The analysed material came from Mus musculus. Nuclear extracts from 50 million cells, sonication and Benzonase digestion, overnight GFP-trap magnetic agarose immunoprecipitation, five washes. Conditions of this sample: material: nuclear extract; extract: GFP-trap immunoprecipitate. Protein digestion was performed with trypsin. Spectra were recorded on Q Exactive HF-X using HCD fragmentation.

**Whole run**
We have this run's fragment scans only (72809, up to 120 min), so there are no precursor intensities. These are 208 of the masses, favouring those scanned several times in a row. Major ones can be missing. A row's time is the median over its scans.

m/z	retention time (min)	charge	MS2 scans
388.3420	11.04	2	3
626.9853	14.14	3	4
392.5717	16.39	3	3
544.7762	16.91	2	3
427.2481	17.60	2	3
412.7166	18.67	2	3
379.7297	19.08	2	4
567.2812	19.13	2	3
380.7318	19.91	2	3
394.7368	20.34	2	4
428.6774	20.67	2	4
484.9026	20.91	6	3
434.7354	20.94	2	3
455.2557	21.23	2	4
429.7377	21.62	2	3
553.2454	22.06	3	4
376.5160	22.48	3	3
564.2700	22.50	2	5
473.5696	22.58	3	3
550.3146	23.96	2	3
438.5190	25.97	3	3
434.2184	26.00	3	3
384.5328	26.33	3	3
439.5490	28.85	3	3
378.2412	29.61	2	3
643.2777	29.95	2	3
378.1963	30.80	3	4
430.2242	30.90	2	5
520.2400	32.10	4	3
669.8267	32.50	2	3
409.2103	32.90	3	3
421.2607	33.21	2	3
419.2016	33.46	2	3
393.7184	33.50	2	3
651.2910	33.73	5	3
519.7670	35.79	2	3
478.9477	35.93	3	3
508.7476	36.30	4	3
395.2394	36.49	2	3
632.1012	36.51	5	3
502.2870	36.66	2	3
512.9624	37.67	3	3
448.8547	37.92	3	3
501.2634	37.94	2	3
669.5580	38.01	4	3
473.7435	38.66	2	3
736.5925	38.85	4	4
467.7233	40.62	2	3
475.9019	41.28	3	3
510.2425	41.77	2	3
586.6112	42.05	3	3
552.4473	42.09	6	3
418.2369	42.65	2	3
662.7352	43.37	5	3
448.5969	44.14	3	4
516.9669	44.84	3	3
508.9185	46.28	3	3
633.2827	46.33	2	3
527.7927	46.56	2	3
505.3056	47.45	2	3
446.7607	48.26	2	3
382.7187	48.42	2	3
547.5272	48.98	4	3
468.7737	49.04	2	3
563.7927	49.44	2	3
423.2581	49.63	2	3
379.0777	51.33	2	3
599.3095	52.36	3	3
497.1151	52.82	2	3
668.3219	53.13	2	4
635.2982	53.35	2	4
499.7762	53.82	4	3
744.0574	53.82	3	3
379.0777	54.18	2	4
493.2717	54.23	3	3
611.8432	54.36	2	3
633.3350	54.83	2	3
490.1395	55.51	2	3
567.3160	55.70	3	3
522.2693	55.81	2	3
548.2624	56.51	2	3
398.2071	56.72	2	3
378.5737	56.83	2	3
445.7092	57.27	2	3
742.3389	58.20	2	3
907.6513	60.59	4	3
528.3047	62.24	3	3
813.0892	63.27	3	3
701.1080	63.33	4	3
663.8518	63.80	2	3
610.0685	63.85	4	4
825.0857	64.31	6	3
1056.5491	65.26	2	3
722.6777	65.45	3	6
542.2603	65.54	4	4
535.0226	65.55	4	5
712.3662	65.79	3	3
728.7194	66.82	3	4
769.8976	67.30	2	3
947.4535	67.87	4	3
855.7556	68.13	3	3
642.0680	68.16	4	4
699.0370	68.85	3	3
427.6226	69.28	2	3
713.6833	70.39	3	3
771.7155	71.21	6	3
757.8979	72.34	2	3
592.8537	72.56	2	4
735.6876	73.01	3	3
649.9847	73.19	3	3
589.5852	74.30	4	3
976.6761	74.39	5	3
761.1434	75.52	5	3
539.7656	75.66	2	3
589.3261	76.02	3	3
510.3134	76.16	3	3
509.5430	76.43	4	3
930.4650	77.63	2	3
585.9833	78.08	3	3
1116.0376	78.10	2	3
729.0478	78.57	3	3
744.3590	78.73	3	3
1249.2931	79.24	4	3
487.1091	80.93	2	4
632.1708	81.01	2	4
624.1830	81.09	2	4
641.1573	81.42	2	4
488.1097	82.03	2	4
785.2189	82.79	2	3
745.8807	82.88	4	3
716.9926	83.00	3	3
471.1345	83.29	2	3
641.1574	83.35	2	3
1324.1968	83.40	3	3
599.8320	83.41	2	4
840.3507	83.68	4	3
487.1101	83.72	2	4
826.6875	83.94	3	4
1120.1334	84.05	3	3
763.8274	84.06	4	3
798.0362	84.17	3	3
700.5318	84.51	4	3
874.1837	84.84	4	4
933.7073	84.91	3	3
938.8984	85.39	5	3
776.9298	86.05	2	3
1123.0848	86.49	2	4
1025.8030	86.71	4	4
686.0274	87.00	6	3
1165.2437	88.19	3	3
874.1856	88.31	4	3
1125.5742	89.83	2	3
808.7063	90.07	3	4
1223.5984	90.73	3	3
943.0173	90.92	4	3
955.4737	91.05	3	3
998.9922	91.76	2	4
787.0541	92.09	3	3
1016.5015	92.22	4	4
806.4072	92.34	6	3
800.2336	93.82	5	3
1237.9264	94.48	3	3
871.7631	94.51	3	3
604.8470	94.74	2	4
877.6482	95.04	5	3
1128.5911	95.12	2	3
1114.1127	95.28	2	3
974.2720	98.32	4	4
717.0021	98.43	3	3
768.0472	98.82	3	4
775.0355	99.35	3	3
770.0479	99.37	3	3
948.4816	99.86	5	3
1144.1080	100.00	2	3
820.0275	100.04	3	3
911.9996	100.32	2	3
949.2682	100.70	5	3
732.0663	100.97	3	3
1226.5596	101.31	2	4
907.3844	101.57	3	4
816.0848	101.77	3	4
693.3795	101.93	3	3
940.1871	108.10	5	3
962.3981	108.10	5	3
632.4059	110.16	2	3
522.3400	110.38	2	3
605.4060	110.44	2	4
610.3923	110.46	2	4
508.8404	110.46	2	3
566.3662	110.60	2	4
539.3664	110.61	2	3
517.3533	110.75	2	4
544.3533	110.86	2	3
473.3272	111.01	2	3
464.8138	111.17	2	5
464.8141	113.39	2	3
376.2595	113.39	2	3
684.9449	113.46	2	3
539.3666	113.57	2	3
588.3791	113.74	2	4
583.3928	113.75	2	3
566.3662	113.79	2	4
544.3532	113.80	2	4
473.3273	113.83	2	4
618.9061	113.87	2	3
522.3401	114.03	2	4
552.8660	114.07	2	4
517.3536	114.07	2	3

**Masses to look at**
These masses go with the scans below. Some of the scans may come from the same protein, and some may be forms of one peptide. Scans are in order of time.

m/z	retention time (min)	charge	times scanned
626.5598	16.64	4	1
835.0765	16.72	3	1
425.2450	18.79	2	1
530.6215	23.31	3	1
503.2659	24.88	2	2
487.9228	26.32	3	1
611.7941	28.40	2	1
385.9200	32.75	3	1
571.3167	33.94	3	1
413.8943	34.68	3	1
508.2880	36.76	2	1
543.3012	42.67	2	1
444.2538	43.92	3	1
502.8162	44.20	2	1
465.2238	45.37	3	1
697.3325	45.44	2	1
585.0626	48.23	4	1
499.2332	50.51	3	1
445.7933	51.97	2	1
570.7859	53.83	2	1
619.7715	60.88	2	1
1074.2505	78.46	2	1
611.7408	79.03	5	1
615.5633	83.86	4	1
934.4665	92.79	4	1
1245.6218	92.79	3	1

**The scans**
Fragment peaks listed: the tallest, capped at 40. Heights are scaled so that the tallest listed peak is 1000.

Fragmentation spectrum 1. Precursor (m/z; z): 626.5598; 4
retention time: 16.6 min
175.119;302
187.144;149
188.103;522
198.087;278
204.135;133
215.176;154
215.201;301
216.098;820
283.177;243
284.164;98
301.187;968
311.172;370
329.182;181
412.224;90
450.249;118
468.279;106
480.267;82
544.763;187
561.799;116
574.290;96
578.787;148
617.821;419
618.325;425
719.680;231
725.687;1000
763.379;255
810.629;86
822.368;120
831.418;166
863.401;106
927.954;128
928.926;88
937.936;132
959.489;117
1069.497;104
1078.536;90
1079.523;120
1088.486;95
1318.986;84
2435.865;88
ID: NTLPSHKEQDHEQKEGSKEPGK
Estimated probability: 90%
Protein: Polymerase (RNA) I polypeptide D (Polr1d, Q9D1M1)
Fragment matches:
175.119;302 "?"
187.144;149 "?"
188.103;522 "a2"
198.087;278 "b2-H2O"
204.135;133 "y2"
215.176;154 "?"
215.201;301 "?"
216.098;820 "b2"
283.177;243 "y3-H2O"
284.164;98 "y3-NH3"
301.187;968 "y3"
311.172;370 "b3-H2O"
329.182;181 "b3"
412.224;90 "y4-H2O"
450.249;118 "int(PSHK)"
468.279;106 "?"
480.267;82 "y9++"
544.763;187 "?"
561.799;116 "?"
574.290;96 "?"
578.787;148 "?"
617.821;419 "?"
618.325;425 "?"
719.680;231 "?"
725.687;1000 "y19+++"
763.379;255 "y20+++"
810.629;86 "?"
822.368;120 "?"
831.418;166 "y8"
863.401;106 "y15++"
927.954;128 "?"
928.926;88 "?"
937.936;132 "?"
959.489;117 "?"
1069.497;104 "?"
1078.536;90 "?"
1079.523;120 "y19-NH3++"
1088.486;95 "?"
1318.986;84 "?"
2435.865;88 "?"

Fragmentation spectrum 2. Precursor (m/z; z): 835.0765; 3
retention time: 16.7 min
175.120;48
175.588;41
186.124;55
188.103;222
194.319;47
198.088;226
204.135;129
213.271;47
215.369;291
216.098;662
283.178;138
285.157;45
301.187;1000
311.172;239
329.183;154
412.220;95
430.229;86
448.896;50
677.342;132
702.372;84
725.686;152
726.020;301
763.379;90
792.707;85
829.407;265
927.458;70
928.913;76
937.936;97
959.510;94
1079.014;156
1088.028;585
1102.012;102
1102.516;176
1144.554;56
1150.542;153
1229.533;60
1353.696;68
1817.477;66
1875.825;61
Same neutral mass as scan 1, in a different charge state and at about the same time. Recurring here: that scan's b2, b3, y2, y3, y19+++ and y20+++.
ID: NTLPSHKEQDHEQKEGSKEPGK
Estimated probability: 90%
Protein: Polymerase (RNA) I polypeptide D (Polr1d, Q9D1M1)
Fragment matches:
175.120;48 "?"
175.588;41 "?"
186.124;55 "y2-H2O"
188.103;222 "a2"
194.319;47 "?"
198.088;226 "b2-H2O"
204.135;129 "y2"
213.271;47 "?"
215.369;291 "?"
216.098;662 "b2"
283.178;138 "y3-H2O"
285.157;45 "?"
301.187;1000 "y3"
311.172;239 "b3-H2O"
329.183;154 "b3"
412.220;95 "y4-H2O"
430.229;86 "y4"
448.896;50 "?"
677.342;132 "y12++"
702.372;84 "y7"
725.686;152 "y19+++"
726.020;301 "y19+++ iso1"
763.379;90 "y20+++"
792.707;85 "?"
829.407;265 "precursor-NH3+++"
927.458;70 "y16++"
928.913;76 "?"
937.936;97 "?"
959.510;94 "y9"
1079.014;156 "y19-H2O++"
1088.028;585 "y19++"
1102.012;102 "b19++"
1102.516;176 "b19++ iso1"
1144.554;56 "y20++"
1150.542;153 "b10"
1229.533;60 "?"
1353.696;68 "y12"
1817.477;66 "?"
1875.825;61 "?"

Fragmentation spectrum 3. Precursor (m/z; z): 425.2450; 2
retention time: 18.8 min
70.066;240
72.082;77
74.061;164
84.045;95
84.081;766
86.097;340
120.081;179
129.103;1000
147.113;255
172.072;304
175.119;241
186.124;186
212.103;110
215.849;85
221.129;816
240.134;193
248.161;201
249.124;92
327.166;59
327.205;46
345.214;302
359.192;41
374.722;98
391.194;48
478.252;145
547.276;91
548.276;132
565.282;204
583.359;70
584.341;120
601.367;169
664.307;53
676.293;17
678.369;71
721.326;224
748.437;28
ID: TFQKPTK
Estimated probability: 99%
Protein: Kinesin-like protein KIF18B (Kif18b, Q6PFD6)
Fragment matches:
70.066;240 "immonium P"
72.082;77 "?"
74.061;164 "a1"
84.045;95 "immonium Q-NH3"
84.081;766 "immonium K-NH3"
86.097;340 "?"
120.081;179 "immonium F"
129.103;1000 "y1-H2O"
147.113;255 "y1"
172.072;304 "?"
175.119;241 "?"
186.124;186 "?"
212.103;110 "?"
215.849;85 "?"
221.129;816 "a2"
240.134;193 "?"
248.161;201 "y2"
249.124;92 "b2"
327.166;59 "?"
327.205;46 "y3-H2O"
345.214;302 "y3"
359.192;41 "?"
374.722;98 "y6++"
391.194;48 "?"
478.252;145 "?"
547.276;91 "?"
548.276;132 "?"
565.282;204 "?"
583.359;70 "y5-H2O"
584.341;120 "y5-NH3"
601.367;169 "y5"
664.307;53 "?"
676.293;17 "?"
678.369;71 "?"
721.326;224 "?"
748.437;28 "y6"

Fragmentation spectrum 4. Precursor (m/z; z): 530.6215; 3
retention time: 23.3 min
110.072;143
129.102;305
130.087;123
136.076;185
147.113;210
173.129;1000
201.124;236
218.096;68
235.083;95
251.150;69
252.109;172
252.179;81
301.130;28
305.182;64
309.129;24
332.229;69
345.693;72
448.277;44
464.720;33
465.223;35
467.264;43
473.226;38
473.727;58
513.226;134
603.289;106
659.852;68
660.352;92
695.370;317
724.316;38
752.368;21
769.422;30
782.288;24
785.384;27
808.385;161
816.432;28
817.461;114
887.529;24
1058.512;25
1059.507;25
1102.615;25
ID: SIASESQENKAIGKK
Estimated probability: 90%
Protein: Chromosome-associated kinesin KIF4 (Kif4, P33174)
Fragment matches:
110.072;143 "?"
129.102;305 "y1-H2O"
130.087;123 "y1-NH3"
136.076;185 "?"
147.113;210 "y1"
173.129;1000 "a2"
201.124;236 "b2"
218.096;68 "?"
235.083;95 "?"
251.150;69 "?"
252.109;172 "?"
252.179;81 "?"
301.130;28 "?"
305.182;64 "?"
309.129;24 "?"
332.229;69 "y3"
345.693;72 "?"
448.277;44 "?"
464.720;33 "?"
465.223;35 "?"
467.264;43 "?"
473.226;38 "?"
473.727;58 "?"
513.226;134 "?"
603.289;106 "?"
659.852;68 "y12++"
660.352;92 "y12++ iso1"
695.370;317 "y13++"
724.316;38 "?"
752.368;21 "?"
769.422;30 "?"
782.288;24 "?"
785.384;27 "?"
808.385;161 "?"
816.432;28 "?"
817.461;114 "?"
887.529;24 "y8"
1058.512;25 "?"
1059.507;25 "?"
1102.615;25 "y10"

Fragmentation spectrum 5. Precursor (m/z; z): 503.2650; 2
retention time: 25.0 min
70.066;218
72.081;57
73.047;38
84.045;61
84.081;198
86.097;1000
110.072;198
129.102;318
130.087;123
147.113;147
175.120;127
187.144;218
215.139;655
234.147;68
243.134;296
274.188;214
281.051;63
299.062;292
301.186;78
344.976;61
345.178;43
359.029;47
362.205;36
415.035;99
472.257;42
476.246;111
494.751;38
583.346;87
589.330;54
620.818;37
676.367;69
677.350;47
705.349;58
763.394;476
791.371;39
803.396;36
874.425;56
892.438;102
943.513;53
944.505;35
ID: LESSLNQSK
Estimated probability: 99%
Protein: Chromosome-associated kinesin KIF4 (Kif4, P33174)
Fragment matches:
70.066;218 "?"
72.081;57 "?"
73.047;38 "?"
84.045;61 "immonium E-H2O"
84.081;198 "immonium K-NH3"
86.097;1000 "immonium L/I"
110.072;198 "?"
129.102;318 "y1-H2O"
130.087;123 "y1-NH3"
147.113;147 "y1"
175.120;127 "?"
187.144;218 "?"
215.139;655 "a2"
234.147;68 "y2"
243.134;296 "b2"
274.188;214 "?"
281.051;63 "?"
299.062;292 "?"
301.186;78 "?"
344.976;61 "?"
345.178;43 "y3-NH3"
359.029;47 "?"
362.205;36 "y3"
415.035;99 "?"
472.257;42 "?"
476.246;111 "y4"
494.751;38 "precursor-NH3++"
583.346;87 "?"
589.330;54 "y5"
620.818;37 "?"
676.367;69 "y6"
677.350;47 "?"
705.349;58 "?"
763.394;476 "y7"
791.371;39 "?"
803.396;36 "?"
874.425;56 "y8-H2O"
892.438;102 "y8"
943.513;53 "?"
944.505;35 "?"

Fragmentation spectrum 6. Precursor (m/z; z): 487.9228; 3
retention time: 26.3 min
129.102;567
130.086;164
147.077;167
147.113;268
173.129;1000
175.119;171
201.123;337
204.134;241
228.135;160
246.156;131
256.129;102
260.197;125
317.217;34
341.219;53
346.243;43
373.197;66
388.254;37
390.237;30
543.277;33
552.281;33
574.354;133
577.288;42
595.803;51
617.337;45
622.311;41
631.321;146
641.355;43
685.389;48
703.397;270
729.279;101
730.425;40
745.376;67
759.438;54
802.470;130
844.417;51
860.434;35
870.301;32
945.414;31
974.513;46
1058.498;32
Against scan 4, this peptide measures about 128.10 Da lighter. Recurring here: scan 4's b2 and y1. Shifted by that mass, divided by the ion's charge: that scan's y3 to 204.13 (y2 here), y8 to 759.44 (y7 here), y10 to 974.51 (y9 here), y12++ to 595.80 (y11++ here), y13++ to 631.32 (y12++ here).
ID: SIASESQENKAIGK
Estimated probability: 99%
Protein: Chromosome-associated kinesin KIF4 (Kif4, P33174)
Fragment matches:
129.102;567 "y1-H2O"
130.086;164 "y1-NH3"
147.077;167 "?"
147.113;268 "y1"
173.129;1000 "a2"
175.119;171 "?"
201.123;337 "b2"
204.134;241 "y2"
228.135;160 "?"
246.156;131 "?"
256.129;102 "?"
260.197;125 "?"
317.217;34 "y3"
341.219;53 "?"
346.243;43 "?"
373.197;66 "?"
388.254;37 "y4"
390.237;30 "?"
543.277;33 "y10-H2O++"
552.281;33 "y10++"
574.354;133 "?"
577.288;42 "?"
595.803;51 "y11++"
617.337;45 "?"
622.311;41 "y12-H2O++"
631.321;146 "y12++"
641.355;43 "?"
685.389;48 "?"
703.397;270 "?"
729.279;101 "?"
730.425;40 "?"
745.376;67 "?"
759.438;54 "y7"
802.470;130 "?"
844.417;51 "?"
860.434;35 "?"
870.301;32 "?"
945.414;31 "?"
974.513;46 "y9"
1058.498;32 "?"

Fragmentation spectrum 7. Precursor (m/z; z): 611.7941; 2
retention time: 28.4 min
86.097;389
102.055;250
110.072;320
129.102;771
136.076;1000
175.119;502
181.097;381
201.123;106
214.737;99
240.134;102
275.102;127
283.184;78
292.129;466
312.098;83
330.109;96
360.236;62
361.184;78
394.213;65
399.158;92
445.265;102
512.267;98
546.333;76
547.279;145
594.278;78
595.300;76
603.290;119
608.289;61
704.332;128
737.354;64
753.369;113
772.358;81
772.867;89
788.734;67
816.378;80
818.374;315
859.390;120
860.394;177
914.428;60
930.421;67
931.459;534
ID: YQLNTNQGER
Estimated probability: 99%
Protein: Tetratricopeptide repeat protein 14 (Ttc14, Q9CSP9)
Fragment matches:
86.097;389 "immonium L/I"
102.055;250 "immonium E"
110.072;320 "?"
129.102;771 "?"
136.076;1000 "immonium Y"
175.119;502 "y1"
181.097;381 "?"
201.123;106 "?"
214.737;99 "?"
240.134;102 "?"
275.102;127 "b2-NH3"
283.184;78 "?"
292.129;466 "b2"
312.098;83 "?"
330.109;96 "?"
360.236;62 "?"
361.184;78 "y3"
394.213;65 "?"
399.158;92 "?"
445.265;102 "?"
512.267;98 "?"
546.333;76 "?"
547.279;145 "?"
594.278;78 "?"
595.300;76 "?"
603.290;119 "y5"
608.289;61 "?"
704.332;128 "y6"
737.354;64 "?"
753.369;113 "?"
772.358;81 "?"
772.867;89 "?"
788.734;67 "?"
816.378;80 "?"
818.374;315 "y7"
859.390;120 "?"
860.394;177 "?"
914.428;60 "y8-NH3"
930.421;67 "?"
931.459;534 "y8"

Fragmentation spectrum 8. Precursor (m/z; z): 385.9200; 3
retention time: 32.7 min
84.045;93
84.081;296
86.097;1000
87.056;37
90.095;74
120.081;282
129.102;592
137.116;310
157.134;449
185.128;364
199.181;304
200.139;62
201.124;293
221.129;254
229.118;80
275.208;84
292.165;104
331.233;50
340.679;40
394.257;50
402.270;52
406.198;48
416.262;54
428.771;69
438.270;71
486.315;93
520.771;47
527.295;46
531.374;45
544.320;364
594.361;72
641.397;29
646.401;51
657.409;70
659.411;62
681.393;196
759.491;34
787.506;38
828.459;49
ID: ALALKEALAKK
Estimated probability: 90%
Protein: Chromosome-associated kinesin KIF4 (Kif4, P33174)
Fragment matches:
84.045;93 "immonium E-H2O"
84.081;296 "immonium K-NH3"
86.097;1000 "immonium L/I"
87.056;37 "?"
90.095;74 "?"
120.081;282 "?"
129.102;592 "y1-H2O"
137.116;310 "?"
157.134;449 "a2"
185.128;364 "b2"
199.181;304 "?"
200.139;62 "?"
201.124;293 "?"
221.129;254 "?"
229.118;80 "?"
275.208;84 "y2"
292.165;104 "?"
331.233;50 "?"
340.679;40 "?"
394.257;50 "y7++"
402.270;52 "?"
406.198;48 "?"
416.262;54 "?"
428.771;69 "?"
438.270;71 "?"
486.315;93 "y9++"
520.771;47 "?"
527.295;46 "?"
531.374;45 "?"
544.320;364 "?"
594.361;72 "?"
641.397;29 "y6-H2O"
646.401;51 "?"
657.409;70 "?"
659.411;62 "y6"
681.393;196 "?"
759.491;34 "?"
787.506;38 "y7"
828.459;49 "?"
Apparently also in the isolation window: VETFSGVYKK, 3+, precursor 386.54. Ions: b2 = 229.12; y3 = 438.27; y5 = 594.36; y6 = 681.39; y7 = 828.46

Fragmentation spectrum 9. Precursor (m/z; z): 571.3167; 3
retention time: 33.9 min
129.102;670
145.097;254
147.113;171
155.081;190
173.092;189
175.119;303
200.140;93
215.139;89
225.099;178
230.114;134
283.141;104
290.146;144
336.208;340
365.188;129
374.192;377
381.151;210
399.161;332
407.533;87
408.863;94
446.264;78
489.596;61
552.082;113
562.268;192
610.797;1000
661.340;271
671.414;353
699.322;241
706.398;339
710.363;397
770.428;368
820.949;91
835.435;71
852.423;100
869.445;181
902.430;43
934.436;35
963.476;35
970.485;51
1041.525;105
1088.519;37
ID: ATQINIREDPKEGIK
Estimated probability: 90%
Protein: Chromosome-associated kinesin KIF4 (Kif4, P33174)
Fragment matches:
129.102;670 "y1-H2O"
145.097;254 "a2"
147.113;171 "y1"
155.081;190 "b2-H2O"
173.092;189 "b2"
175.119;303 "?"
200.140;93 "?"
215.139;89 "?"
225.099;178 "?"
230.114;134 "?"
283.141;104 "b3-H2O"
290.146;144 "?"
336.208;340 "y6++"
365.188;129 "?"
374.192;377 "?"
381.151;210 "?"
399.161;332 "?"
407.533;87 "?"
408.863;94 "?"
446.264;78 "y4"
489.596;61 "?"
552.082;113 "?"
562.268;192 "?"
610.797;1000 "?"
661.340;271 "?"
671.414;353 "y6"
699.322;241 "?"
706.398;339 "y12++"
710.363;397 "?"
770.428;368 "y13++"
820.949;91 "y14++"
835.435;71 "?"
852.423;100 "?"
869.445;181 "?"
902.430;43 "?"
934.436;35 "?"
963.476;35 "?"
970.485;51 "?"
1041.525;105 "b9"
1088.519;37 "?"

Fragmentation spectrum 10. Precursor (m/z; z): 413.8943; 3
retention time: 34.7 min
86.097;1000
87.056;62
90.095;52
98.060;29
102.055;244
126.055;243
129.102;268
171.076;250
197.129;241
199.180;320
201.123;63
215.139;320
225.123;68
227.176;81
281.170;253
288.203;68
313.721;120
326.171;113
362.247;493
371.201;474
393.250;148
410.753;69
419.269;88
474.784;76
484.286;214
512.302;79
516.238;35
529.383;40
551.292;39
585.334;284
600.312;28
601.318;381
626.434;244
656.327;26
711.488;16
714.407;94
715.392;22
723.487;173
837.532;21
ID: ESGENPPLKLR
Estimated probability: 99%
Protein: Chromosome-associated kinesin KIF4 (Kif4, P33174)
Fragment matches:
86.097;1000 "immonium L/I"
87.056;62 "immonium N"
90.095;52 "?"
98.060;29 "?"
102.055;244 "a1"
126.055;243 "?"
129.102;268 "?"
171.076;250 "?"
197.129;241 "?"
199.180;320 "?"
201.123;63 "?"
215.139;320 "?"
225.123;68 "?"
227.176;81 "?"
281.170;253 "?"
288.203;68 "y2"
313.721;120 "y5++"
326.171;113 "?"
362.247;493 "y6++"
371.201;474 "?"
393.250;148 "?"
410.753;69 "y7-NH3++"
419.269;88 "y7++"
474.784;76 "y8-H2O++"
484.286;214 "?"
512.302;79 "y9++"
516.238;35 "?"
529.383;40 "y4"
551.292;39 "?"
585.334;284 "?"
600.312;28 "?"
601.318;381 "?"
626.434;244 "y5"
656.327;26 "?"
711.488;16 "?"
714.407;94 "?"
715.392;22 "?"
723.487;173 "y6"
837.532;21 "y7"

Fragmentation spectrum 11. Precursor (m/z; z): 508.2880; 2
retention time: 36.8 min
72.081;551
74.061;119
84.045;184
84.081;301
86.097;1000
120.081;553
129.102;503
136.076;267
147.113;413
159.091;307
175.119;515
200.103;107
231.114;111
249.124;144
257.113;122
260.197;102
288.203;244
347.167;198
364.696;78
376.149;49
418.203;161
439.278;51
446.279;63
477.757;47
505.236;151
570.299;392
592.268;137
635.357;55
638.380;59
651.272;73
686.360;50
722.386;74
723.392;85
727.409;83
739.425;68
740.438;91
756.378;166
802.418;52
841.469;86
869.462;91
ID: RVAQDWLK
Estimated probability: 50%
Fragment matches:
72.081;551 "immonium V"
74.061;119 "?"
84.045;184 "immonium Q-NH3"
84.081;301 "immonium K-NH3"
86.097;1000 "immonium L/I"
120.081;553 "?"
129.102;503 "y1-H2O"
136.076;267 "?"
147.113;413 "y1"
159.091;307 "immonium W"
175.119;515 "?"
200.103;107 "int(AQ)"
231.114;111 "?"
249.124;144 "?"
257.113;122 "?"
260.197;102 "y2"
288.203;244 "?"
347.167;198 "?"
364.696;78 "?"
376.149;49 "?"
418.203;161 "?"
439.278;51 "?"
446.279;63 "y3"
477.757;47 "?"
505.236;151 "?"
570.299;392 "b5"
592.268;137 "?"
635.357;55 "?"
638.380;59 "?"
651.272;73 "?"
686.360;50 "?"
722.386;74 "?"
723.392;85 "?"
727.409;83 "?"
739.425;68 "?"
740.438;91 "?"
756.378;166 "b6"
802.418;52 "?"
841.469;86 "a7"
869.462;91 "b7"

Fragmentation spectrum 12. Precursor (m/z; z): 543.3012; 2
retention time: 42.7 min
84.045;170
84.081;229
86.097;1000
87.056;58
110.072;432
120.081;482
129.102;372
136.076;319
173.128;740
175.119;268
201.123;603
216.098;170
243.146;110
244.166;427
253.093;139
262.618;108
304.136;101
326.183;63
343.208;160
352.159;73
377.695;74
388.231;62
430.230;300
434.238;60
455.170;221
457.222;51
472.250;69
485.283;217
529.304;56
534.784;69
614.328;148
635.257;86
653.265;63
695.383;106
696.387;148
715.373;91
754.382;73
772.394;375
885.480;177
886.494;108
ID: SLLGTAAEPAR
Estimated probability: 99%
Protein: Tetratricopeptide repeat protein 14 (Ttc14, Q9CSP9)
Fragment matches:
84.045;170 "immonium E-H2O"
84.081;229 "?"
86.097;1000 "immonium L/I"
87.056;58 "?"
110.072;432 "?"
120.081;482 "?"
129.102;372 "?"
136.076;319 "?"
173.128;740 "a2"
175.119;268 "y1"
201.123;603 "b2"
216.098;170 "?"
243.146;110 "?"
244.166;427 "?"
253.093;139 "?"
262.618;108 "?"
304.136;101 "?"
326.183;63 "y3-NH3"
343.208;160 "y3"
352.159;73 "?"
377.695;74 "y8-H2O++"
388.231;62 "?"
430.230;300 "?"
434.238;60 "y9-H2O++"
455.170;221 "?"
457.222;51 "?"
472.250;69 "y4"
485.283;217 "?"
529.304;56 "?"
534.784;69 "precursor-NH3++"
614.328;148 "y6"
635.257;86 "?"
653.265;63 "?"
695.383;106 "?"
696.387;148 "?"
715.373;91 "y7"
754.382;73 "y8-H2O"
772.394;375 "y8"
885.480;177 "y9"
886.494;108 "?"

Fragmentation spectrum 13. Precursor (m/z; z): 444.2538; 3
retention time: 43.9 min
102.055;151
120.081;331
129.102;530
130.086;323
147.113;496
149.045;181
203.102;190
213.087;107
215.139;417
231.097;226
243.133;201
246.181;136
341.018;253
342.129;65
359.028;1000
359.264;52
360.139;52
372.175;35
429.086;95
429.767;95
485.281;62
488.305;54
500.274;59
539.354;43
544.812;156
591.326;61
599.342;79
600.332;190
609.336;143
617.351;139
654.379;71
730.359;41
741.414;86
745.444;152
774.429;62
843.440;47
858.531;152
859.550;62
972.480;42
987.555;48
ID: IETELKEELVK
Estimated probability: 99%
Protein: Chromosome-associated kinesin KIF4 (Kif4, P33174)
Fragment matches:
102.055;151 "immonium E"
120.081;331 "?"
129.102;530 "y1-H2O"
130.086;323 "y1-NH3"
147.113;496 "y1"
149.045;181 "?"
203.102;190 "int(ET-CO)"
213.087;107 "int(ET-H2O)"
215.139;417 "a2"
231.097;226 "int(ET)"
243.133;201 "b2"
246.181;136 "y2"
341.018;253 "?"
342.129;65 "int(ETE-H2O)"
359.028;1000 "?"
359.264;52 "y3"
360.139;52 "int(ETE)"
372.175;35 "int(EEL)"
429.086;95 "?"
429.767;95 "y7++"
485.281;62 "y8-H2O++"
488.305;54 "y4"
500.274;59 "int(ELKE)"
539.354;43 "?"
544.812;156 "y9++"
591.326;61 "?"
599.342;79 "y5-H2O"
600.332;190 "y5-NH3"
609.336;143 "y10++"
617.351;139 "y5"
654.379;71 "?"
730.359;41 "?"
741.414;86 "?"
745.444;152 "y6"
774.429;62 "?"
843.440;47 "b7"
858.531;152 "y7"
859.550;62 "?"
972.480;42 "b8"
987.555;48 "y8"

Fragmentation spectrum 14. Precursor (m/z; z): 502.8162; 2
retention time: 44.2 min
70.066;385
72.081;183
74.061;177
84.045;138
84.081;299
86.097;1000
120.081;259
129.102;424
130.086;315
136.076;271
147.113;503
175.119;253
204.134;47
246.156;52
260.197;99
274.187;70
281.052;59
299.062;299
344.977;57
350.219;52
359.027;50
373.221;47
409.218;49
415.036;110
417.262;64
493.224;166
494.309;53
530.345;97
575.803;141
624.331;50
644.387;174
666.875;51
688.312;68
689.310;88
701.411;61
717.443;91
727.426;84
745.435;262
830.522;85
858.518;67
ID: RFLINTIK
Estimated probability: 99%
Protein: Polymerase (RNA) I polypeptide D (Polr1d, Q9D1M1)
Fragment matches:
70.066;385 "?"
72.081;183 "?"
74.061;177 "immonium T"
84.045;138 "?"
84.081;299 "immonium K-NH3"
86.097;1000 "immonium L/I"
120.081;259 "immonium F"
129.102;424 "y1-H2O"
130.086;315 "y1-NH3"
136.076;271 "?"
147.113;503 "y1"
175.119;253 "?"
204.134;47 "?"
246.156;52 "?"
260.197;99 "y2"
274.187;70 "?"
281.052;59 "?"
299.062;299 "?"
344.977;57 "?"
350.219;52 "?"
359.027;50 "?"
373.221;47 "b6++"
409.218;49 "?"
415.036;110 "?"
417.262;64 "b3"
493.224;166 "?"
494.309;53 "?"
530.345;97 "b4"
575.803;141 "?"
624.331;50 "?"
644.387;174 "b5"
666.875;51 "?"
688.312;68 "?"
689.310;88 "?"
701.411;61 "?"
717.443;91 "a6"
727.426;84 "b6-H2O"
745.435;262 "b6"
830.522;85 "a7"
858.518;67 "b7"

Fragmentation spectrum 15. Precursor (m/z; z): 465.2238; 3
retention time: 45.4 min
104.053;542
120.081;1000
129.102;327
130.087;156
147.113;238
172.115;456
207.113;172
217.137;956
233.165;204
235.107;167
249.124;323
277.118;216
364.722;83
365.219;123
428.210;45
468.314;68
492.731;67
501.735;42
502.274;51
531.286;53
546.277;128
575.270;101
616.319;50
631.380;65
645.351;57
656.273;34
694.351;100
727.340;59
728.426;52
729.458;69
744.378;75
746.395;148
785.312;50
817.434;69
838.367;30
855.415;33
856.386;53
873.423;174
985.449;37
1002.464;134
ID: MLFEEQNHFAK
Estimated probability: 99%
Protein: Chromosome-associated kinesin KIF4 (Kif4, P33174)
Fragment matches:
104.053;542 "immonium M"
120.081;1000 "immonium F"
129.102;327 "y1-H2O"
130.087;156 "y1-NH3"
147.113;238 "y1"
172.115;456 "?"
207.113;172 "?"
217.137;956 "a2"
233.165;204 "?"
235.107;167 "?"
249.124;323 "int(FE-CO)"
277.118;216 "int(FE)"
364.722;83 "?"
365.219;123 "y3"
428.210;45 "y7-H2O++"
468.314;68 "?"
492.731;67 "y8-H2O++"
501.735;42 "y8++"
502.274;51 "y4"
531.286;53 "?"
546.277;128 "?"
575.270;101 "y9++"
616.319;50 "y5"
631.380;65 "?"
645.351;57 "?"
656.273;34 "?"
694.351;100 "?"
727.340;59 "?"
728.426;52 "?"
729.458;69 "?"
744.378;75 "y6"
746.395;148 "?"
785.312;50 "?"
817.434;69 "?"
838.367;30 "?"
855.415;33 "y7-H2O"
856.386;53 "?"
873.423;174 "y7"
985.449;37 "?"
1002.464;134 "y8"

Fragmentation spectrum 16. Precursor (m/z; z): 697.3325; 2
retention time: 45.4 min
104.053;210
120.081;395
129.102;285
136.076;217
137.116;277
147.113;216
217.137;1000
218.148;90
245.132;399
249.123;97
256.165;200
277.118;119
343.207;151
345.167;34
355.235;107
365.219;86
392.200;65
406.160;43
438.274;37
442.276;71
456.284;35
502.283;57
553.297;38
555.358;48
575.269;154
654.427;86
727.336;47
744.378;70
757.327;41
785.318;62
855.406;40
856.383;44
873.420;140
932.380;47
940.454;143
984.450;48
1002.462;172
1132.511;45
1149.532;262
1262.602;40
Same neutral mass as scan 15, at another charge and at about the same time. Shared peaks include that scan's y1, y3, y6, y7, y8 and y9++.
ID: MLFEEQNHFAK
Estimated probability: 99%
Protein: Chromosome-associated kinesin KIF4 (Kif4, P33174)
Fragment matches:
104.053;210 "immonium M"
120.081;395 "immonium F"
129.102;285 "y1-H2O"
136.076;217 "?"
137.116;277 "?"
147.113;216 "y1"
217.137;1000 "a2"
218.148;90 "y2"
245.132;399 "b2"
249.123;97 "int(FE-CO)"
256.165;200 "?"
277.118;119 "int(FE)"
343.207;151 "?"
345.167;34 "?"
355.235;107 "?"
365.219;86 "y3"
392.200;65 "b3"
406.160;43 "int(FEE)"
438.274;37 "?"
442.276;71 "?"
456.284;35 "?"
502.283;57 "?"
553.297;38 "?"
555.358;48 "?"
575.269;154 "y9++"
654.427;86 "?"
727.336;47 "?"
744.378;70 "y6"
757.327;41 "?"
785.318;62 "?"
855.406;40 "y7-H2O"
856.383;44 "?"
873.420;140 "y7"
932.380;47 "?"
940.454;143 "?"
984.450;48 "y8-H2O"
1002.462;172 "y8"
1132.511;45 "y9-NH3"
1149.532;262 "y9"
1262.602;40 "?"

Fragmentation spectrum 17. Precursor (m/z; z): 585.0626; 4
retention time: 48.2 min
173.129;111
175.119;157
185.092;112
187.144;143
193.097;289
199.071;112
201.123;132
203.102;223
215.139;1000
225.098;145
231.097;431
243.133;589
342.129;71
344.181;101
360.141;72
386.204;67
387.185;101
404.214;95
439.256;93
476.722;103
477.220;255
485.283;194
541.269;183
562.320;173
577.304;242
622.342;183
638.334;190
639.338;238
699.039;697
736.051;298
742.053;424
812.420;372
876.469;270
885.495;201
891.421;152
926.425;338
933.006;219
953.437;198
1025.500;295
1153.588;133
Compared with scan 13, this peptide measures about 1006.48 Da heavier. Recurring here: that scan's b2. Moved by the same mass, divided by the ion's charge: that scan's y1 to 1153.59 (y9 here), y7++ to 933.01 (y15++ here).
ID: IETELKEELVKVEQQHQEK
Estimated probability: 99%
Protein: Chromosome-associated kinesin KIF4 (Kif4, P33174)
Fragment matches:
173.129;111 "?"
175.119;157 "?"
185.092;112 "?"
187.144;143 "?"
193.097;289 "?"
199.071;112 "?"
201.123;132 "?"
203.102;223 "int(ET-CO)"
215.139;1000 "a2"
225.098;145 "?"
231.097;431 "int(ET)"
243.133;589 "b2"
342.129;71 "int(ETE-H2O)"
344.181;101 "b3"
360.141;72 "int(ETE)"
386.204;67 "y3-H2O"
387.185;101 "y3-NH3"
404.214;95 "y3"
439.256;93 "?"
476.722;103 "?"
477.220;255 "?"
485.283;194 "?"
541.269;183 "y4"
562.320;173 "?"
577.304;242 "y9++"
622.342;183 "y15+++"
638.334;190 "?"
639.338;238 "?"
699.039;697 "y17+++"
736.051;298 "?"
742.053;424 "y18+++"
812.420;372 "y13++"
876.469;270 "y14++"
885.495;201 "?"
891.421;152 "?"
926.425;338 "y7"
933.006;219 "y15++"
953.437;198 "?"
1025.500;295 "y8"
1153.588;133 "y9"

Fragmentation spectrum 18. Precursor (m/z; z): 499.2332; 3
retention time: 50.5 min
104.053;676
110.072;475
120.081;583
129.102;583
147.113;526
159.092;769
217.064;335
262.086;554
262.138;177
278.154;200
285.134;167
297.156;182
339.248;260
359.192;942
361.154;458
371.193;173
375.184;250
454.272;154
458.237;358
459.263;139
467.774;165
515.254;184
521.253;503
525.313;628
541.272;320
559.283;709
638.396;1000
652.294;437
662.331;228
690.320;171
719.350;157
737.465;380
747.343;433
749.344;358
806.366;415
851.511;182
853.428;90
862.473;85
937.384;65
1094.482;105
ID: TRAETMGPMGWMK
Estimated probability: 99%
Protein: Polymerase (RNA) I polypeptide D (Polr1d, Q9D1M1)
Fragment matches:
104.053;676 "immonium M"
110.072;475 "?"
120.081;583 "?"
129.102;583 "y1-H2O"
147.113;526 "y1"
159.092;769 "immonium W"
217.064;335 "?"
262.086;554 "?"
262.138;177 "?"
278.154;200 "y2"
285.134;167 "?"
297.156;182 "?"
339.248;260 "?"
359.192;942 "?"
361.154;458 "?"
371.193;173 "?"
375.184;250 "?"
454.272;154 "?"
458.237;358 "b4"
459.263;139 "?"
467.774;165 "?"
515.254;184 "?"
521.253;503 "y4"
525.313;628 "?"
541.272;320 "b5-H2O"
559.283;709 "b5"
638.396;1000 "?"
652.294;437 "y5"
662.331;228 "a6"
690.320;171 "b6"
719.350;157 "a7"
737.465;380 "?"
747.343;433 "b7"
749.344;358 "y6"
806.366;415 "y7"
851.511;182 "?"
853.428;90 "?"
862.473;85 "?"
937.384;65 "?"
1094.482;105 "?"

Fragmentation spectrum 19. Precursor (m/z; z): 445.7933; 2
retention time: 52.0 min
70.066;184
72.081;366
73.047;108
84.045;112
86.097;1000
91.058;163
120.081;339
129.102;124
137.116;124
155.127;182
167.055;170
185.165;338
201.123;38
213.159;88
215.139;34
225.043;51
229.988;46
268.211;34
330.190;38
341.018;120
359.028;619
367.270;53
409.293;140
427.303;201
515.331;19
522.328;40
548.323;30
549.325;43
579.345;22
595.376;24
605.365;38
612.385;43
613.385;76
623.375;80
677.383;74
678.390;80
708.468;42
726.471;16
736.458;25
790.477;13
ID: EIR[Label:13C(6)15N(4)]LTLK[Label:13C(6)15N(2)]
Estimated probability: 40%
Protein: Kinesin-like protein KIF18B (Kif18b, Q6PFD6), if the peptide is right
Fragment matches:
70.066;184 "?"
72.081;366 "?"
73.047;108 "?"
84.045;112 "immonium E-H2O"
86.097;1000 "immonium L/I"
91.058;163 "?"
120.081;339 "?"
129.102;124 "?"
137.116;124 "y1-H2O"
155.127;182 "y1"
167.055;170 "?"
185.165;338 "?"
201.123;38 "?"
213.159;88 "?"
215.139;34 "a2"
225.043;51 "?"
229.988;46 "?"
268.211;34 "y2"
330.190;38 "?"
341.018;120 "?"
359.028;619 "?"
367.270;53 "?"
409.293;140 "?"
427.303;201 "?"
515.331;19 "?"
522.328;40 "b4"
548.323;30 "?"
549.325;43 "?"
579.345;22 "?"
595.376;24 "a5"
605.365;38 "b5-H2O"
612.385;43 "?"
613.385;76 "?"
623.375;80 "b5"
677.383;74 "?"
678.390;80 "?"
708.468;42 "a6"
726.471;16 "?"
736.458;25 "b6"
790.477;13 "?"

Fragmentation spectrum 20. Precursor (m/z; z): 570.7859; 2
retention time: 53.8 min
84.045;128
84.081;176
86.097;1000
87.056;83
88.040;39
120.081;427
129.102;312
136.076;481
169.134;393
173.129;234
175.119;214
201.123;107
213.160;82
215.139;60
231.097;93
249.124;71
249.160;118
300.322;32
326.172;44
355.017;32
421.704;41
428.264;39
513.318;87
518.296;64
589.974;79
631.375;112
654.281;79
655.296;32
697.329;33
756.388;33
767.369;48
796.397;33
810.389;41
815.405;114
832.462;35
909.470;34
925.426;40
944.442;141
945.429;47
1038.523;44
ID: unassigned

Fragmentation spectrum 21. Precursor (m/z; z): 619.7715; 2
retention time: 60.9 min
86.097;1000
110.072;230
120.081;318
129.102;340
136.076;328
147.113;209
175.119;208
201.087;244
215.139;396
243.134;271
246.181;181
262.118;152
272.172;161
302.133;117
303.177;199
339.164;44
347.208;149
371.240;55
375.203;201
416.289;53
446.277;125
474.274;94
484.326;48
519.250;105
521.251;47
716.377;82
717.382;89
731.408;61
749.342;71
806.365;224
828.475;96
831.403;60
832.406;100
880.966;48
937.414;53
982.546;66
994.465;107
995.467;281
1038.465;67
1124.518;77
Relative to scan 18, the neutral mass is about 257.15 Da lighter. Shared peaks include that scan's y1, y4, y6 and y7. Moved by the same mass: that scan's b4 to 201.09 (b2 here), b5 to 302.13 (b3 here).
ID: AETMGPMGWMK
Estimated probability: 99%
Protein: Polymerase (RNA) I polypeptide D (Polr1d, Q9D1M1)
Fragment matches:
86.097;1000 "?"
110.072;230 "?"
120.081;318 "?"
129.102;340 "y1-H2O"
136.076;328 "?"
147.113;209 "y1"
175.119;208 "?"
201.087;244 "b2"
215.139;396 "?"
243.134;271 "?"
246.181;181 "?"
262.118;152 "?"
272.172;161 "?"
302.133;117 "b3"
303.177;199 "?"
339.164;44 "?"
347.208;149 "?"
371.240;55 "?"
375.203;201 "?"
416.289;53 "?"
446.277;125 "?"
474.274;94 "?"
484.326;48 "?"
519.250;105 "?"
521.251;47 "y4"
716.377;82 "?"
717.382;89 "?"
731.408;61 "?"
749.342;71 "y6"
806.365;224 "y7"
828.475;96 "?"
831.403;60 "?"
832.406;100 "?"
880.966;48 "?"
937.414;53 "y8"
982.546;66 "?"
994.465;107 "?"
995.467;281 "?"
1038.465;67 "y9"
1124.518;77 "?"
Apparently also in the isolation window: VGLYRPAAPGFLVTDQR, 3+, precursor 620.68. Ions: y1 = 175.12; y2 = 303.18; y4 = 519.25; y6 = 731.41; b8 = 828.48; b10 = 982.55

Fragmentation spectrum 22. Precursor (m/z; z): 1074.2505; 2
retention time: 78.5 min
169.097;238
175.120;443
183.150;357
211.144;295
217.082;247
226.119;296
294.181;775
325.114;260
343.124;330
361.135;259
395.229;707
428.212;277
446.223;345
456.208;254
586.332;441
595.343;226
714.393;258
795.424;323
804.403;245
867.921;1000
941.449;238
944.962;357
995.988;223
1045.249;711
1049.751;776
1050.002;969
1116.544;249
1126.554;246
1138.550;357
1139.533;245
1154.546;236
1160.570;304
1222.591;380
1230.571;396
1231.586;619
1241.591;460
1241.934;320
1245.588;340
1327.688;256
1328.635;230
ID: no reliable match

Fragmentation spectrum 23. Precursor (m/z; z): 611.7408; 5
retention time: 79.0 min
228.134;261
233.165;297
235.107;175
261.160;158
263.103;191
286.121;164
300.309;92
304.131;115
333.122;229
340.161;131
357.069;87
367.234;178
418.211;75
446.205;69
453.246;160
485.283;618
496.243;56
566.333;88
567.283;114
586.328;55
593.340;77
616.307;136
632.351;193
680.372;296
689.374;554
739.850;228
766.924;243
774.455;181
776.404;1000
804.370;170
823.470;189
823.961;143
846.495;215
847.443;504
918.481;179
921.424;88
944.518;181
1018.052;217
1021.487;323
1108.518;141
ID: NLPQNLLNIFNQIAEFEKEKGNKPKK
Estimated probability: 90%
Protein: Tetratricopeptide repeat protein 14 (Ttc14, Q9CSP9)
Fragment matches:
228.134;261 "b2"
233.165;297 "?"
235.107;175 "?"
261.160;158 "?"
263.103;191 "?"
286.121;164 "?"
300.309;92 "?"
304.131;115 "?"
333.122;229 "?"
340.161;131 "int(PQN)"
357.069;87 "?"
367.234;178 "?"
418.211;75 "?"
446.205;69 "?"
453.246;160 "b4"
485.283;618 "?"
496.243;56 "?"
566.333;88 "int(PQNLL)"
567.283;114 "b5"
586.328;55 "?"
593.340;77 "?"
616.307;136 "?"
632.351;193 "?"
680.372;296 "b6"
689.374;554 "?"
739.850;228 "?"
766.924;243 "y13++"
774.455;181 "?"
776.404;1000 "?"
804.370;170 "?"
823.470;189 "y14++"
823.961;143 "?"
846.495;215 "?"
847.443;504 "?"
918.481;179 "?"
921.424;88 "?"
944.518;181 "y16++"
1018.052;217 "y17++"
1021.487;323 "?"
1108.518;141 "?"

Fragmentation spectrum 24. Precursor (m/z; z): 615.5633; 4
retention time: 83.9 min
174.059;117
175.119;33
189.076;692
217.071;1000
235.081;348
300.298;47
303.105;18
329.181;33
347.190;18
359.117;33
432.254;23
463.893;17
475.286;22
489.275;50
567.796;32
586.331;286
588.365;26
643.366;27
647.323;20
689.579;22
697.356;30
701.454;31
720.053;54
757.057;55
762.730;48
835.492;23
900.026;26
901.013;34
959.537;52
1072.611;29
ID: [Acetyl]-MEDDQELERKAIEELLKEAK
Estimated probability: 90%
Protein: Polymerase (RNA) I polypeptide D (Polr1d, Q9D1M1)
Fragment matches:
174.059;117 "b1"
175.119;33 "?"
189.076;692 "?"
217.071;1000 "?"
235.081;348 "?"
300.298;47 "?"
303.105;18 "b2"
329.181;33 "y3-H2O"
347.190;18 "y3"
359.117;33 "?"
432.254;23 "?"
463.893;17 "?"
475.286;22 "y4"
489.275;50 "?"
567.796;32 "?"
586.331;286 "?"
588.365;26 "y5"
643.366;27 "?"
647.323;20 "?"
689.579;22 "?"
697.356;30 "?"
701.454;31 "y6"
720.053;54 "?"
757.057;55 "?"
762.730;48 "y19+++"
835.492;23 "y14++"
900.026;26 "y15++"
901.013;34 "?"
959.537;52 "y8"
1072.611;29 "y9"

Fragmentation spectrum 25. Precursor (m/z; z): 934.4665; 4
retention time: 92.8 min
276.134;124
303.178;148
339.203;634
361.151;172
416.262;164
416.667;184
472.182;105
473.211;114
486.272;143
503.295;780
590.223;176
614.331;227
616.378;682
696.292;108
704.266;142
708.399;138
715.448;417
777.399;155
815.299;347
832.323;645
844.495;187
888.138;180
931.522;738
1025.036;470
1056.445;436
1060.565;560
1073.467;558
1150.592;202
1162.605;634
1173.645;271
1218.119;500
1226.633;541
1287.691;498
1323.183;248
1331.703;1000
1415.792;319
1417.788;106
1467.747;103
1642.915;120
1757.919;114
ID: MTQNDNQLQPIQFQYQDNIKNLESEVLSLQR
Estimated probability: 99%
Protein: Chromosome-associated kinesin KIF4 (Kif4, P33174)
Fragment matches:
276.134;124 "int(QF)"
303.178;148 "y2"
339.203;634 "int(LQP)"
361.151;172 "b3"
416.262;164 "y3"
416.667;184 "?"
472.182;105 "int(QNDN)"
473.211;114 "?"
486.272;143 "y4-NH3"
503.295;780 "y4"
590.223;176 "b5"
614.331;227 "int(PIQFQ)"
616.378;682 "y5"
696.292;108 "?"
704.266;142 "b6"
708.399;138 "y12++"
715.448;417 "y6"
777.399;155 "int(PIQFQY)"
815.299;347 "b7-NH3"
832.323;645 "b7"
844.495;187 "y7"
888.138;180 "y22+++"
931.522;738 "y8"
1025.036;470 "y17++"
1056.445;436 "b9-NH3"
1060.565;560 "y9"
1073.467;558 "b9"
1150.592;202 "?"
1162.605;634 "y19++"
1173.645;271 "y10"
1218.119;500 "y20-NH3++"
1226.633;541 "y20++"
1287.691;498 "y11"
1323.183;248 "y22-NH3++"
1331.703;1000 "y22++"
1415.792;319 "y12"
1417.788;106 "?"
1467.747;103 "?"
1642.915;120 "y14"
1757.919;114 "y15"

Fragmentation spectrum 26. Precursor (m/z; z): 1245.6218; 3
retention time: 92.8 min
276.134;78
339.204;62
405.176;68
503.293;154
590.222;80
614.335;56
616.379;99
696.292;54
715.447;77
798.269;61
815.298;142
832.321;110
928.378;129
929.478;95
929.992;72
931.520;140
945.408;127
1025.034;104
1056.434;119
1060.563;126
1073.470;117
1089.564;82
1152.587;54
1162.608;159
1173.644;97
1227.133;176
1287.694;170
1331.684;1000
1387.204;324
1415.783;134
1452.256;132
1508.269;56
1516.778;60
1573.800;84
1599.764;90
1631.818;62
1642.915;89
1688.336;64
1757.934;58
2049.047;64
The same neutral mass as scan 25, in a different charge state and at about the same time. Shared peaks include that scan's y10, y11, y12, y14, y15, y17++, y19++ and y22++.
ID: MTQNDNQLQPIQFQYQDNIKNLESEVLSLQR
Estimated probability: 99%
Protein: Chromosome-associated kinesin KIF4 (Kif4, P33174)
Fragment matches:
276.134;78 "int(QF)"
339.204;62 "int(LQP)"
405.176;68 "?"
503.293;154 "y4"
590.222;80 "b5"
614.335;56 "?"
616.379;99 "y5"
696.292;54 "?"
715.447;77 "y6"
798.269;61 "?"
815.298;142 "b7-NH3"
832.321;110 "b7"
928.378;129 "b8-NH3"
929.478;95 "?"
929.992;72 "?"
931.520;140 "y8"
945.408;127 "b8"
1025.034;104 "y17++"
1056.434;119 "b9-NH3"
1060.563;126 "y9"
1073.470;117 "b9"
1089.564;82 "?"
1152.587;54 "?"
1162.608;159 "y19++"
1173.644;97 "y10"
1227.133;176 "?"
1287.694;170 "y11"
1331.684;1000 "y22++"
1387.204;324 "y23-NH3++"
1415.783;134 "y12"
1452.256;132 "y24++"
1508.269;56 "?"
1516.778;60 "?"
1573.800;84 "?"
1599.764;90 "?"
1631.818;62 "?"
1642.915;89 "y14"
1688.336;64 "?"
1757.934;58 "y15"
2049.047;64 "y17"

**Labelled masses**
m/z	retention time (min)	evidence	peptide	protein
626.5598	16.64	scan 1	NTLPSHKEQDHEQKEGSKEPGK	Polr1d
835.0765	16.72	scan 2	NTLPSHKEQDHEQKEGSKEPGK	Polr1d
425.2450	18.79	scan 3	TFQKPTK	Kif18b
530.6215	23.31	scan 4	SIASESQENKAIGKK	Kif4
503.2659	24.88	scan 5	LESSLNQSK	Kif4
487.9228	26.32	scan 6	SIASESQENKAIGK	Kif4
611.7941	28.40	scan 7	YQLNTNQGER	Ttc14
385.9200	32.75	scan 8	ALALKEALAKK	Kif4
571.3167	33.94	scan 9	ATQINIREDPKEGIK	Kif4
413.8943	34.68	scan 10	ESGENPPLKLR	Kif4
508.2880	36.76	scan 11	RVAQDWLK (uncertain)	-
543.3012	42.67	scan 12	SLLGTAAEPAR	Ttc14
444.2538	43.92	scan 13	IETELKEELVK	Kif4
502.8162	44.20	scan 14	RFLINTIK	Polr1d
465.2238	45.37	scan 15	MLFEEQNHFAK	Kif4
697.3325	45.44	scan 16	MLFEEQNHFAK	Kif4
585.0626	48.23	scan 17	IETELKEELVKVEQQHQEK	Kif4
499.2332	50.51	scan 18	TRAETMGPMGWMK	Polr1d
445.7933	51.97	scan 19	EIR[Label:13C(6)15N(4)]LTLK[Label:13C(6)15N(2)] (only a guess)	Kif18b, if the peptide is right
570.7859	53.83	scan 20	unknown	-
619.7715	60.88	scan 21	AETMGPMGWMK	Polr1d
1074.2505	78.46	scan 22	unknown	-
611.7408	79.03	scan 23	NLPQNLLNIFNQIAEFEKEKGNKPKK	Ttc14
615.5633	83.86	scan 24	[Acetyl]-MEDDQELERKAIEELLKEAK	Polr1d
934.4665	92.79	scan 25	MTQNDNQLQPIQFQYQDNIKNLESEVLSLQR	Kif4
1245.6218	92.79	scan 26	MTQNDNQLQPIQFQYQDNIKNLESEVLSLQR	Kif4

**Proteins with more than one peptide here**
- Scans 1, 2, 14, 18, 21 and 24: 5 peptides of Polymerase (RNA) I polypeptide D (Polr1d, Q9D1M1). These scans cover residues 1-20, 24-36 and 45-74 of its 126 residues.
- Scans 4, 5, 6, 8, 9, 10, 13, 15, 16, 17, 25 and 26: 10 peptides of Chromosome-associated kinesin KIF4 (Kif4, P33174). These scans cover residues 159-173, 533-574, 787-797, 885-893, 902-931 and 1194-1208 of its 1231 residues.
- Scans 7, 12 and 23: 3 peptides of Tetratricopeptide repeat protein 14 (Ttc14, Q9CSP9). These scans cover residues 33-43, 698-707 and 741-766 of its 766 residues.